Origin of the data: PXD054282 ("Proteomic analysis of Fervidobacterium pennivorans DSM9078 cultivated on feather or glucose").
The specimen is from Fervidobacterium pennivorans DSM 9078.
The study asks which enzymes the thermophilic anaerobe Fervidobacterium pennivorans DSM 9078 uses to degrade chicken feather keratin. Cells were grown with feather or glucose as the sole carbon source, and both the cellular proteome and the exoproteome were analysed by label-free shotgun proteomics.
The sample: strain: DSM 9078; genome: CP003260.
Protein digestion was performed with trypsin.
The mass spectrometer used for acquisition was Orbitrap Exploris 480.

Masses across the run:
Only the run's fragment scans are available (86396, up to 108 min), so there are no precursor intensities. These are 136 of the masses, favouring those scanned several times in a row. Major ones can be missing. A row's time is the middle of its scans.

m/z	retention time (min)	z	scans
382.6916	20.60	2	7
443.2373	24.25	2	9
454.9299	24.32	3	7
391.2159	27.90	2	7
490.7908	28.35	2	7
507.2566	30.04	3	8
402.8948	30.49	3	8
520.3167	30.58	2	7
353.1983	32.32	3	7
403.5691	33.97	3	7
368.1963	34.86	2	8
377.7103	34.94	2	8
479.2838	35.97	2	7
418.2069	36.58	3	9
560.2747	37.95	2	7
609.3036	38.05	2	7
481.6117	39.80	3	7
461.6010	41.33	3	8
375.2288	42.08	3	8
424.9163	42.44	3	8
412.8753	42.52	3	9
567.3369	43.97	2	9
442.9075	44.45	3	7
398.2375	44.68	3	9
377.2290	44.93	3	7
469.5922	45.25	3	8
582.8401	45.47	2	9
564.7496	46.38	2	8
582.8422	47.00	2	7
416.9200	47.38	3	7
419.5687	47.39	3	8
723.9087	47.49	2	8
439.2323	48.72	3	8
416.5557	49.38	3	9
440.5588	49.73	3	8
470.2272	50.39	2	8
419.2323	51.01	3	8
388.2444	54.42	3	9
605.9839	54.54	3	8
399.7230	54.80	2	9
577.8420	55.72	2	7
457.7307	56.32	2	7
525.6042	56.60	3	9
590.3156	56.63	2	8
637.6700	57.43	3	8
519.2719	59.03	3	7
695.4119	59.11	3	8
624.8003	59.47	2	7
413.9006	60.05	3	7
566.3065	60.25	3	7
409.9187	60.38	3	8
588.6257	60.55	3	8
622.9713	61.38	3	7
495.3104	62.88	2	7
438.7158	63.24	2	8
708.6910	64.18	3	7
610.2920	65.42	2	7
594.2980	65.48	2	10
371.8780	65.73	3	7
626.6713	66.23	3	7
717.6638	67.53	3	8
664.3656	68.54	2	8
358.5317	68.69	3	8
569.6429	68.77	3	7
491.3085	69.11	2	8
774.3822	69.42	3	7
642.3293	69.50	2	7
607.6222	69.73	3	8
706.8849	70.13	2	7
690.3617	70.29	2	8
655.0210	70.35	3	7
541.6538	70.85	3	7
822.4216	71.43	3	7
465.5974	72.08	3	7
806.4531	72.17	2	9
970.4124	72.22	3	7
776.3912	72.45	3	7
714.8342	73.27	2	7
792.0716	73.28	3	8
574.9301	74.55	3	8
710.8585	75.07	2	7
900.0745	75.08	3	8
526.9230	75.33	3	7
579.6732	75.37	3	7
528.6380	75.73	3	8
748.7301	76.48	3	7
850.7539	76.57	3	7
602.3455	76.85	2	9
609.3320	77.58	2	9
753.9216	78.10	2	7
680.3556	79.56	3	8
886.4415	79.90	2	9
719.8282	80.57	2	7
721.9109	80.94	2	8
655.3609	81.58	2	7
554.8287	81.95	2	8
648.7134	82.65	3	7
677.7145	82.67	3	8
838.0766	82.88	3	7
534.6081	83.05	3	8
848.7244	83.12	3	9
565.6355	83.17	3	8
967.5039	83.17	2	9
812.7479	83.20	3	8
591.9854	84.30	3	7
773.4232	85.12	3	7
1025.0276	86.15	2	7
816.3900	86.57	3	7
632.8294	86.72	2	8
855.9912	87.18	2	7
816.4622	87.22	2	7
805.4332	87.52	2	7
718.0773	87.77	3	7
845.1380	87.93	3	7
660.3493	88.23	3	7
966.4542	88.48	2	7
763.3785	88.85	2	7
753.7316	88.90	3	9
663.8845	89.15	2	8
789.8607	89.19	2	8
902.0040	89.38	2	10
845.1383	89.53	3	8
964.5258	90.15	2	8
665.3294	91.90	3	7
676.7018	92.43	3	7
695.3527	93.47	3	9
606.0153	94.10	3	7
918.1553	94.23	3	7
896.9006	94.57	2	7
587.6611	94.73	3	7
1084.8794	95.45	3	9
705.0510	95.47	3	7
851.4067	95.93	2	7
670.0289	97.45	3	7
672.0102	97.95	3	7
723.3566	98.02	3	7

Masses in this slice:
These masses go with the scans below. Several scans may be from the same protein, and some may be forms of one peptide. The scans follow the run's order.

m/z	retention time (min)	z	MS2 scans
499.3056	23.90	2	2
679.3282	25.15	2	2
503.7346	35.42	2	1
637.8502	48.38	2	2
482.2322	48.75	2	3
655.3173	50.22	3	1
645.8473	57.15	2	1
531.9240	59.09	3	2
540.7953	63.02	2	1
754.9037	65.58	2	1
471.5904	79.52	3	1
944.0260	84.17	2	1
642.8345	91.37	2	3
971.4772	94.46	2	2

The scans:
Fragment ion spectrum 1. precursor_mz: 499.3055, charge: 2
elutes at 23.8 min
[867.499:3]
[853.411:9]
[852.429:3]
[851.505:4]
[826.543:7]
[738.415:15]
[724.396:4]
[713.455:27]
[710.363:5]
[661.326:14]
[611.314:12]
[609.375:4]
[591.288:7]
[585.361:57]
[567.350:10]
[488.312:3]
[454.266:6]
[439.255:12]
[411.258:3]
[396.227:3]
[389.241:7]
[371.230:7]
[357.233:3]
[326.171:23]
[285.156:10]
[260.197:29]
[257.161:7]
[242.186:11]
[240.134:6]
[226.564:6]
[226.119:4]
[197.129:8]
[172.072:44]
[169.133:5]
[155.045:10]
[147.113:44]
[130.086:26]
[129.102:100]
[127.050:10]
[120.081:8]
Sequence: GNIKPVELK
Chance of being right: 0.99
Competing matches: none
From: Uncharacterized protein (Ferpe_2000, H9UEV5)
Peak annotations:
129.102: y(1)-H2O
130.086: y(1)-NH3
147.113: y(1)
155.045: b(2)-NH3
169.133: internal PV-CO
172.072: b(2)
197.129: internal PV
242.186: y(2)-H2O
257.161: a(3)
260.197: y(2)
285.156: b(3)
326.171: internal PVE
357.233: y(6)++
371.230: y(3)-H2O
389.241: y(3)
396.227: b(4)-NH3
439.255: internal PVEL
454.266: internal KPVE
488.312: y(4)
567.350: y(5)-H2O
585.361: y(5)
609.375: b(6)
713.455: y(6)
738.415: b(7)
826.543: y(7)
851.505: b(8)

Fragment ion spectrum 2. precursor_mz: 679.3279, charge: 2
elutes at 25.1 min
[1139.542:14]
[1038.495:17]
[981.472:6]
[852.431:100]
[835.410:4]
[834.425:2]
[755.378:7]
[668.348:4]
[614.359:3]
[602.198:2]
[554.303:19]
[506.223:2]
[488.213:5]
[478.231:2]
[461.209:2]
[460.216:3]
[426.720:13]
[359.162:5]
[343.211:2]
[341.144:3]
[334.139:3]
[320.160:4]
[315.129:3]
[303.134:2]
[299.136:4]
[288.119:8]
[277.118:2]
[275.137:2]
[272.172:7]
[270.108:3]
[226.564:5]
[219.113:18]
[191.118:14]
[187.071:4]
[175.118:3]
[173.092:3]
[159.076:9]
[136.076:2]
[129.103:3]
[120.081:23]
Sequence: FATGEPSNPNAPR
Chance of being right: 0.99
Competing matches: none
From: Uncharacterized protein (Ferpe_2000, H9UEV5)
Peak annotations:
120.081: Imm-F
159.076: internal TG
173.092: internal AT
175.118: y(1)
187.071: internal GE
191.118: a(2)
219.113: b(2)
270.108: internal TGE-H2O
272.172: y(2)
288.119: internal TGE
299.136: internal PSN
320.160: b(3)
343.211: y(3)
426.720: y(8)++
478.231: a(5)
488.213: b(5)-H2O
506.223: b(5)
554.303: y(5)
668.348: y(6)
755.378: y(7)
834.425: y(8)-H2O
835.410: y(8)-NH3
852.431: y(8)
981.472: y(9)
1038.495: y(10)
1139.542: y(11)

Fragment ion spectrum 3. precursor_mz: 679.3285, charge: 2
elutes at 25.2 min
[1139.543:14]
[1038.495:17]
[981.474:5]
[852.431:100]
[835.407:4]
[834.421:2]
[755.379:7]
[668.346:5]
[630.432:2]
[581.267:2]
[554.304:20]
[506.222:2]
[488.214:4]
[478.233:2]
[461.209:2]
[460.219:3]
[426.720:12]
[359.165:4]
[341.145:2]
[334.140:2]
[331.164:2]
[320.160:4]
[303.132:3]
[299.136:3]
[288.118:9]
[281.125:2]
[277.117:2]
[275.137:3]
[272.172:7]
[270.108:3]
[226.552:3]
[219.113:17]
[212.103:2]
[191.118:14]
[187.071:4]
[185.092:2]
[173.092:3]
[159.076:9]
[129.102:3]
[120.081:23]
The same precursor as scan 2 and at about the same time. The peaks in common include scan 2's y(5), y(6), y(7), y(8), y(8)++, y(9), y(10) and y(11).
Sequence: FATGEPSNPNAPR
Chance of being right: 0.99
Competing matches: none
From: Uncharacterized protein (Ferpe_2000, H9UEV5)
Peak annotations:
120.081: Imm-F
159.076: internal TG
173.092: internal AT
185.092: internal PS
187.071: internal GE
191.118: a(2)
212.103: internal NP
219.113: b(2)
270.108: internal TGE-H2O
272.172: y(2)
281.125: internal PSN-H2O
288.118: internal TGE
299.136: internal PSN
320.160: b(3)
426.720: y(8)++
478.233: a(5)
488.214: b(5)-H2O
506.222: b(5)
554.304: y(5)
581.267: internal PSNPNA
668.346: y(6)
755.379: y(7)
834.421: y(8)-H2O
835.407: y(8)-NH3
852.431: y(8)
981.474: y(9)
1038.495: y(10)
1139.543: y(11)

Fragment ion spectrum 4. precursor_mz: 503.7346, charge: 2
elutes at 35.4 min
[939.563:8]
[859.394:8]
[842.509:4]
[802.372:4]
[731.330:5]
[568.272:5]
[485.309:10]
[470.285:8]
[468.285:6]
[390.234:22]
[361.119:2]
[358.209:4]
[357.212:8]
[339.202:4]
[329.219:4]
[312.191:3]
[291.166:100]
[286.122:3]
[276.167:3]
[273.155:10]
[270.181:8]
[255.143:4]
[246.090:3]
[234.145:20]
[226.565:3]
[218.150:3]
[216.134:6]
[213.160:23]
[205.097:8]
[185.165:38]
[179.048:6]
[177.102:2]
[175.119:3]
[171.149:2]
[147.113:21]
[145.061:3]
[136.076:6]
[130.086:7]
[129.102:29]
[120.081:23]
Sequence: FGAYYETR
Chance of being right: 0.99
Competing matches: none
From: Uncharacterized protein (Ferpe_2000, H9UEV5)
Peak annotations:
120.081: Imm-F
136.076: Imm-Y
175.119: y(1)
177.102: a(2)
205.097: b(2)
276.167: y(2)
568.272: y(4)
731.330: y(5)
802.372: y(6)
859.394: y(7)

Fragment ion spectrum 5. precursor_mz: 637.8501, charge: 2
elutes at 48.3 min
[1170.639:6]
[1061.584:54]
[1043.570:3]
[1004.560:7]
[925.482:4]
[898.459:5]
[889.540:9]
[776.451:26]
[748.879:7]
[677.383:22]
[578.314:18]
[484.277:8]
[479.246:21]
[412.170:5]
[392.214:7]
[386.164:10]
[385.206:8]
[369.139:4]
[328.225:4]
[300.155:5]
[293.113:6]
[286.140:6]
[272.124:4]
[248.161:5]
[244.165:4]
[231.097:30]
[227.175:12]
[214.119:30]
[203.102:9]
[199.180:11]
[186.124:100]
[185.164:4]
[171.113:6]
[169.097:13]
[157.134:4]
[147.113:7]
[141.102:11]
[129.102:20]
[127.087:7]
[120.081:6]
Sequence: NVGDIVVVSGSTK
Chance of being right: 0.99
Competing matches: none
From: Uncharacterized protein (Ferpe_2000, H9UEV5)
Peak annotations:
129.102: y(1)-H2O
147.113: y(1)
186.124: a(2)
214.119: b(2)
248.161: y(2)
272.124: internal VGD
286.140: internal GDI
369.139: b(4)-NH3
385.206: internal VGDI
386.164: b(4)
392.214: y(4)
479.246: y(5)
578.314: y(6)
677.383: y(7)
776.451: y(8)
889.540: y(9)
1004.560: y(10)
1043.570: y(11)-H2O
1061.584: y(11)

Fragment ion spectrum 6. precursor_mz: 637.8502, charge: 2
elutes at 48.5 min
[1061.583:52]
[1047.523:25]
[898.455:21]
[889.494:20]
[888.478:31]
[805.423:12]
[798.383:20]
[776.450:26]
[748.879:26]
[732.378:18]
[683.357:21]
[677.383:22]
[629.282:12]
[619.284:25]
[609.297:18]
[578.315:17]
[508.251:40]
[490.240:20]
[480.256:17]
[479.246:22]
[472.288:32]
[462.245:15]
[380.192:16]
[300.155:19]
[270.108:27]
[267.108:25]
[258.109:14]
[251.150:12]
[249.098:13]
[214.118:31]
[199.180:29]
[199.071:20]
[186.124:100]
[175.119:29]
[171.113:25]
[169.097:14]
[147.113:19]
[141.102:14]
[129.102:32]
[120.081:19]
The same precursor as scan 5 and at about the same time. The peaks in common include that scan's b(2), y(1), y(5), y(6), y(7), y(8) and y(11).
Sequence: NVGDIVVVSGSTK
Chance of being right: 0.99
Competing matches: none
From: Uncharacterized protein (Ferpe_2000, H9UEV5)
Peak annotations:
129.102: y(1)-H2O
147.113: y(1)
186.124: a(2)
214.118: b(2)
479.246: y(5)
578.315: y(6)
677.383: y(7)
776.450: y(8)
1061.583: y(11)

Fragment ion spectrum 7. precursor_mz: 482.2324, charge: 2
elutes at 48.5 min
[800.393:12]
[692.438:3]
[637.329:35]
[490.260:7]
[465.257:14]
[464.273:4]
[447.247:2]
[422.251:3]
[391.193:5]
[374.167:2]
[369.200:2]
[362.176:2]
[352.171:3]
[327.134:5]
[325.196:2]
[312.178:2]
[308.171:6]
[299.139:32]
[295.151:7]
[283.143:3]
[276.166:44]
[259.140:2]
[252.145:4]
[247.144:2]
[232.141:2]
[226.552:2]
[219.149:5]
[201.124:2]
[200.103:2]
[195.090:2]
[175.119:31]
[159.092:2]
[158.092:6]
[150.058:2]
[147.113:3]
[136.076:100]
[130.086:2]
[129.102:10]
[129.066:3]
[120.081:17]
Sequence: YYFVDTR
Chance of being right: 0.99
Competing matches: none
From: Uncharacterized protein (Ferpe_2000, H9UEV5)
Peak annotations:
120.081: Imm-F
136.076: Imm-Y
158.092: y(1)-NH3
175.119: y(1)
219.149: internal FV-CO
247.144: internal FV
259.140: y(2)-NH3
276.166: y(2)
299.139: a(2)
327.134: b(2)
374.167: y(3)-NH3
391.193: y(3)
490.260: y(4)
637.329: y(5)
800.393: y(6)

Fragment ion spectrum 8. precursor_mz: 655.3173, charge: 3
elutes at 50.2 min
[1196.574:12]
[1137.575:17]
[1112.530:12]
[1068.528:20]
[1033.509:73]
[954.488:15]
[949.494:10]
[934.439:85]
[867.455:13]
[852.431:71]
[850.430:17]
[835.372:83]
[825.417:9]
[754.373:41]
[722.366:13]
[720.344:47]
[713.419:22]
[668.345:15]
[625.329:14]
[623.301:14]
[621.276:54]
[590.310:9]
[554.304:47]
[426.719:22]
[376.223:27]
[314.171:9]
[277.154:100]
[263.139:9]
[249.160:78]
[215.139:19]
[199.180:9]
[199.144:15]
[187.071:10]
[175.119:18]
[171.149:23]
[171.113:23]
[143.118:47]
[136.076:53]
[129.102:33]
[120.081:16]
Against scan 3, this peptide measures about 606.29 Da heavier. The peaks in common include scan 3's y(5), y(6), y(8) and y(8)++. Shifted by that mass: scan 3's b(2) to 825.417 (b(7) here), b(5) to 1112.530 (b(10) here).
Sequence: KYDLSFATGEPSNPNAPR
Chance of being right: 0.85
Competing matches: other (0.15)
From: Uncharacterized protein (Ferpe_2000, H9UEV5)
Peak annotations:
120.081: Imm-F
136.076: Imm-Y
175.119: y(1)
426.719: y(8)++
554.304: y(5)
668.345: y(6)
754.373: b(6)
825.417: b(7)
852.431: y(8)
1112.530: b(10)

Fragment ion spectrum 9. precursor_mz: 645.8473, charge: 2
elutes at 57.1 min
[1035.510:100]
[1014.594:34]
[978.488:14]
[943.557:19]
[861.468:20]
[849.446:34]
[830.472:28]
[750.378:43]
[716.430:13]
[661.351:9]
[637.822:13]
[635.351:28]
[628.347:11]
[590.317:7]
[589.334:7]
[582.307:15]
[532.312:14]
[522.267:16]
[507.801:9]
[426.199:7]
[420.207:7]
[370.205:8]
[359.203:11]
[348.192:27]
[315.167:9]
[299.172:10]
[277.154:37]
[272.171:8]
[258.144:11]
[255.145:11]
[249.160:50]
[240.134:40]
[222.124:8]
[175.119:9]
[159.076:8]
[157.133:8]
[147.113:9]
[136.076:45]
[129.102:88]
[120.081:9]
Sequence: SATGISLAGISEGK
Chance of being right: 0.90
Competing matches: none
From: Uncharacterized protein (Ferpe_2000, H9UEV5)
Peak annotations:
129.102: y(1)-H2O
147.113: y(1)
159.076: b(2)
315.167: y(3)-H2O
420.207: y(4)
590.317: y(6)
661.351: y(7)
861.468: y(9)

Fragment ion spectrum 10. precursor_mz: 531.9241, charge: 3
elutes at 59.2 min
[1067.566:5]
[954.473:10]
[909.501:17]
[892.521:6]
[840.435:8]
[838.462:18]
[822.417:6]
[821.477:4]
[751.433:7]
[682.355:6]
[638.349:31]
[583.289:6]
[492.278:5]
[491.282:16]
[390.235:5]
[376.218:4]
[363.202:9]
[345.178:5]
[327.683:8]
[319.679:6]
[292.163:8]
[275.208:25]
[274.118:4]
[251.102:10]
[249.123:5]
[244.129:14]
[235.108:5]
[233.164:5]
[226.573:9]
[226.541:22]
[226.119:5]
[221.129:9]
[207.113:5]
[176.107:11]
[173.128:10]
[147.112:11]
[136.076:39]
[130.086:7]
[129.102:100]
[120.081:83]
Sequence: FTDYLTYSHATFK
Chance of being right: 0.90
Competing matches: none
From: Uncharacterized protein (Ferpe_2000, H9UEV5)
Peak annotations:
120.081: Imm-F
129.102: y(1)-H2O
130.086: y(1)-NH3
136.076: Imm-Y
147.112: y(1)
221.129: a(2)
249.123: b(2)
954.473: y(8)
1067.566: y(9)
Looks chimeric with: YKFSGVASLFTDKK/3 at m/z 530.96, with y(2) 275.208, b(2) 292.163, y(3) 390.235, y(4) 491.282, b(5) 583.289, y(5) 638.349, b(6) 682.355, y(6) 751.433, y(7) 838.462, y(8) 909.501

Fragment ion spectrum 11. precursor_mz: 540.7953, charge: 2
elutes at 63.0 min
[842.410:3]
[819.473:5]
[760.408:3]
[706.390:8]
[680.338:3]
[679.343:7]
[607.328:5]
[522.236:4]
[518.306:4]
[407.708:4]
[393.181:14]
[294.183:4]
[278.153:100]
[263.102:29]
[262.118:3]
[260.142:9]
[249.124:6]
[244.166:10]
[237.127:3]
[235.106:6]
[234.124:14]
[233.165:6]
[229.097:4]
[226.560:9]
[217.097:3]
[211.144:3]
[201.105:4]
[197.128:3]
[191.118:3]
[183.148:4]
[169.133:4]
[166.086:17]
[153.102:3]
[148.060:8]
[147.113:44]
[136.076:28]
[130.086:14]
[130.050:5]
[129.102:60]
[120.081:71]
Sequence: NFIVNAGAFK
Chance of being right: 0.99
Competing matches: none
From: Uncharacterized protein (Ferpe_2000, H9UEV5)
Peak annotations:
120.081: Imm-F
129.102: y(1)-H2O
130.086: y(1)-NH3
147.113: y(1)
234.124: a(2)
262.118: b(2)
294.183: y(2)
607.328: y(6)
706.390: y(7)
819.473: y(8)

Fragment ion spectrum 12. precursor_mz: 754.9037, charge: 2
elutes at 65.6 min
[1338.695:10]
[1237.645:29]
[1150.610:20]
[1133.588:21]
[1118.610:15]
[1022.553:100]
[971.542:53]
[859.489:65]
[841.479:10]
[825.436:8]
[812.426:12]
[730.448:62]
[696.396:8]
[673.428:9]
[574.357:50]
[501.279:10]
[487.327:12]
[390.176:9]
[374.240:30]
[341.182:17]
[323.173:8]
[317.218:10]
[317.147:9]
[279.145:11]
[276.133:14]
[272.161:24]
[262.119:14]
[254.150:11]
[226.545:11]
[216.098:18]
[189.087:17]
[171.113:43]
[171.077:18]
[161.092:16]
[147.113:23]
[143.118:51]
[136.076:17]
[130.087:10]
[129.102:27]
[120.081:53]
Sequence: GLTSQYEGVSLGGLK
Chance of being right: 0.99
Competing matches: none
From: Uncharacterized protein (Ferpe_2000, H9UEV5)
Peak annotations:
129.102: y(1)-H2O
130.087: y(1)-NH3
136.076: Imm-Y
143.118: a(2)
147.113: y(1)
161.092: internal TS-CO
171.077: internal TS-H2O
171.113: b(2)
189.087: internal TS
216.098: internal SQ
254.150: b(3)-H2O
272.161: b(3)
317.147: internal TSQ
317.218: y(3)
341.182: b(4)-H2O
374.240: y(4)
487.327: y(5)
574.357: y(6)
673.428: y(7)
730.448: y(8)
841.479: y(9)-H2O
859.489: y(9)
1022.553: y(10)
1133.588: y(11)-NH3
1150.610: y(11)
1237.645: y(12)
1338.695: y(13)

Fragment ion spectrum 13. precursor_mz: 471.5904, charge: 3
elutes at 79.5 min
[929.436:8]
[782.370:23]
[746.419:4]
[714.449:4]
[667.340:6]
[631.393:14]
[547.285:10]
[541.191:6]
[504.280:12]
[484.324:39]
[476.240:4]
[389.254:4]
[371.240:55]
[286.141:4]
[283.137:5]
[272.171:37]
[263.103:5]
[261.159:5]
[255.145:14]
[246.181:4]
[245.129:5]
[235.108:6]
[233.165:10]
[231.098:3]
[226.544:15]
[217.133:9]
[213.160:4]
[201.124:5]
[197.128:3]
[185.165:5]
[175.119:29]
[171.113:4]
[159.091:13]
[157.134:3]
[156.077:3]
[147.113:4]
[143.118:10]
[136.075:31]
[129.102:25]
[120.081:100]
Sequence: KLFDYDFIVPR
Chance of being right: 0.99
Competing matches: none
From: Uncharacterized protein (Ferpe_2000, H9UEV5)
Peak annotations:
120.081: Imm-F
136.075: Imm-Y
175.119: y(1)
185.165: internal IV-CO
197.128: internal VP
213.160: internal IV
233.165: internal LF-CO
235.108: internal FD-CO
255.145: y(2)-NH3
261.159: internal LF
263.103: internal FD
272.171: y(2)
371.240: y(3)
389.254: b(3)
484.324: y(4)
504.280: b(4)
541.191: internal FDYD
631.393: y(5)
667.340: b(5)
746.419: y(6)
782.370: b(6)
929.436: b(7)

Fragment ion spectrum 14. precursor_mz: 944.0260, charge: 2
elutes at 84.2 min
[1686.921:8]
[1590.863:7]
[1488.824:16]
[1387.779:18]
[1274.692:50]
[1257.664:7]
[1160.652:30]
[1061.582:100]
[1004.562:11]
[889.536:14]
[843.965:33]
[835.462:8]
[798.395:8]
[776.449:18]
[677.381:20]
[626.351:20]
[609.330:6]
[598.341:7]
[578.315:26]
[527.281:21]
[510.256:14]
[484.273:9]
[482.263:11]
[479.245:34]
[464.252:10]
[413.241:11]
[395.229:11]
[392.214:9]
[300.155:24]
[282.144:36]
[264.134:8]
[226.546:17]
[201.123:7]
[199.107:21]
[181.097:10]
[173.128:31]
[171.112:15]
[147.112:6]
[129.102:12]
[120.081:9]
Compared with scan 6, the neutral mass is about 612.35 Da heavier. Recurring here: scan 6's y(1), y(5), y(6), y(7), y(8) and y(11).
Sequence: SIPTTLNVGDIVVVSGSTK
Chance of being right: 0.99
Competing matches: none
From: Uncharacterized protein (Ferpe_2000, H9UEV5)
Peak annotations:
129.102: y(1)-H2O
147.112: y(1)
171.112: internal PT-CO
173.128: a(2)
181.097: internal PT-H2O
199.107: internal PT
201.123: b(2)
282.144: internal PTT-H2O
300.155: internal PTT
392.214: y(4)
413.241: internal IPTT
479.245: y(5)
482.263: b(5)-H2O
527.281: internal PTTLN
578.315: y(6)
626.351: internal PTTLNV
677.381: y(7)
776.449: y(8)
843.965: y(17)++
889.536: y(9)
1004.562: y(10)
1061.582: y(11)
1160.652: y(12)
1257.664: y(13)-NH3
1274.692: y(13)
1387.779: y(14)
1488.824: y(15)
1686.921: y(17)

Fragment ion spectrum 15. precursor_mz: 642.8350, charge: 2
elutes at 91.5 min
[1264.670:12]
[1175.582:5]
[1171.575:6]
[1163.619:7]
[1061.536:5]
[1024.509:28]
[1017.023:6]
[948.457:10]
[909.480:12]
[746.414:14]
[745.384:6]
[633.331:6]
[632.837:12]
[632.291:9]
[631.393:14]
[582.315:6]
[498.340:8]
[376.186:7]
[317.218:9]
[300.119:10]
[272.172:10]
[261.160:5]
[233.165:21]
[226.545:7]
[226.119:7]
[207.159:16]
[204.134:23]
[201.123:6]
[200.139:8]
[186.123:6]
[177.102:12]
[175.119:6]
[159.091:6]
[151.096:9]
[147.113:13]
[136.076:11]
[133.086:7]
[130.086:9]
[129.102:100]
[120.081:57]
Against scan 13, the neutral mass is about 128.09 Da lighter. Recurring here: scan 13's y(1), y(2), y(5) and y(6). Shifted by that mass: scan 13's b(3) to 261.160 (b(2) here), b(4) to 376.186 (b(3) here).
Sequence: LFDYDFIVPR
Chance of being right: 0.99
Competing matches: none
From: Uncharacterized protein (Ferpe_2000, H9UEV5)
Peak annotations:
120.081: Imm-F
136.076: Imm-Y
175.119: y(1)
233.165: a(2)
261.160: b(2)
272.172: y(2)
376.186: b(3)
631.393: y(5)
746.414: y(6)
909.480: y(7)
1024.509: y(8)
1171.575: y(9)

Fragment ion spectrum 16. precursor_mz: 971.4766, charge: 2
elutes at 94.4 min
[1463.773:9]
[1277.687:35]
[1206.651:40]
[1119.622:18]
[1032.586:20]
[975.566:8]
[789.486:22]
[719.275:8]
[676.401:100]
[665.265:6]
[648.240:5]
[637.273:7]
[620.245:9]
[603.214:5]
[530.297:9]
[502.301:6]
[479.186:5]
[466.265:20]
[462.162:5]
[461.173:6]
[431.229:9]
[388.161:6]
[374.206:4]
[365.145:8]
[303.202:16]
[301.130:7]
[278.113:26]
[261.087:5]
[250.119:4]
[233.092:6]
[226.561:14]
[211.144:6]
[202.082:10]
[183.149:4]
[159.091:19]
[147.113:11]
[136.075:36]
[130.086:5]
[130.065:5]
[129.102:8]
Sequence: YNSNWASSGWLPLYGVK
Chance of being right: 0.99
Competing matches: none
From: Uncharacterized protein (Ferpe_2000, H9UEV5)
Peak annotations:
129.102: y(1)-H2O
130.086: y(1)-NH3
136.075: Imm-Y
147.113: y(1)
159.091: Imm-W
183.149: internal LP-CO
202.082: internal NS
211.144: internal LP
250.119: a(2)
261.087: b(2)-NH3
278.113: b(2)
301.130: internal NW
303.202: y(3)
365.145: b(3)
374.206: internal PLY
388.161: internal SNW
431.229: internal PLYG
461.173: b(4)-H2O
462.162: b(4)-NH3
466.265: y(4)
479.186: b(4)
530.297: internal PLYGV
637.273: a(5)
648.240: b(5)-NH3
665.265: b(5)
676.401: y(6)
719.275: b(6)-NH3
789.486: y(7)
975.566: y(8)
1032.586: y(9)
1119.622: y(10)
1206.651: y(11)
1277.687: y(12)
1463.773: y(13)

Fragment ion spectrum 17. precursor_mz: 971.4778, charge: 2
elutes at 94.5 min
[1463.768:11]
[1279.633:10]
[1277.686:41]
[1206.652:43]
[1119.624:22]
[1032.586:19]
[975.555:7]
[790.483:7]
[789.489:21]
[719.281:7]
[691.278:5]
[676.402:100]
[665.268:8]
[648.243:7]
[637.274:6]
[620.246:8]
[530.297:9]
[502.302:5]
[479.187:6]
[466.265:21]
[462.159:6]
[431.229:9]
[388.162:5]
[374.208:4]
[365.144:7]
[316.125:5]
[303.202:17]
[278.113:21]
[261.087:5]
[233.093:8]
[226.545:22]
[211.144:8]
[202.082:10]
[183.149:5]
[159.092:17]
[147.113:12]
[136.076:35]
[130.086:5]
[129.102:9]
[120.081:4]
The same precursor as scan 16 and at about the same time. The peaks in common include scan 16's y(4), y(6), y(7), y(9), y(10), y(11), y(12) and y(13).
Sequence: YNSNWASSGWLPLYGVK
Chance of being right: 0.99
Competing matches: none
From: Uncharacterized protein (Ferpe_2000, H9UEV5)
Peak annotations:
129.102: y(1)-H2O
130.086: y(1)-NH3
136.076: Imm-Y
147.113: y(1)
159.092: Imm-W
183.149: internal LP-CO
202.082: internal NS
211.144: internal LP
261.087: b(2)-NH3
278.113: b(2)
303.202: y(3)
316.125: internal NSN
365.144: b(3)
374.208: internal PLY
388.162: internal SNW
431.229: internal PLYG
462.159: b(4)-NH3
466.265: y(4)
479.187: b(4)
530.297: internal PLYGV
637.274: a(5)
648.243: b(5)-NH3
665.268: b(5)
676.402: y(6)
719.281: b(6)-NH3
789.489: y(7)
1032.586: y(9)
1119.624: y(10)
1206.652: y(11)
1277.686: y(12)
1463.768: y(13)

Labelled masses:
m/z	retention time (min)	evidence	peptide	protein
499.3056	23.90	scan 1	GNIKPVELK	Uncharacterized protein (H9UEV5)
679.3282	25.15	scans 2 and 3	FATGEPSNPNAPR	Uncharacterized protein (H9UEV5)
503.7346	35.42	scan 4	FGAYYETR	Uncharacterized protein (H9UEV5)
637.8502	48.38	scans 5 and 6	NVGDIVVVSGSTK	Uncharacterized protein (H9UEV5)
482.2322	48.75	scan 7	YYFVDTR	Uncharacterized protein (H9UEV5)
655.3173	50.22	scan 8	KYDLSFATGEPSNPNAPR	Uncharacterized protein (H9UEV5)
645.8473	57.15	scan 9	SATGISLAGISEGK	Uncharacterized protein (H9UEV5)
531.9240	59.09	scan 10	FTDYLTYSHATFK	Uncharacterized protein (H9UEV5)
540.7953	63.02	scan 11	NFIVNAGAFK	Uncharacterized protein (H9UEV5)
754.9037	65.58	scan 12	GLTSQYEGVSLGGLK	Uncharacterized protein (H9UEV5)
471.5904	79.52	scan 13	KLFDYDFIVPR	Uncharacterized protein (H9UEV5)
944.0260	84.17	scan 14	SIPTTLNVGDIVVVSGSTK	Uncharacterized protein (H9UEV5)
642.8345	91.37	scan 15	LFDYDFIVPR	Uncharacterized protein (H9UEV5)
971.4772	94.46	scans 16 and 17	YNSNWASSGWLPLYGVK	Uncharacterized protein (H9UEV5)

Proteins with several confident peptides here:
- Scans 1, 2, 3, 4, 5, 6, 7, 8, 9, 10, 11, 12, 13, 14, 15, 16 and 17: 14 peptides of Uncharacterized protein (Ferpe_2000, H9UEV5). These scans cover residues 66-95, 118-132, 187-194, 255-272, 295-311, 425-443, 462-470, 494-503 and 510-523 of its 551 residues.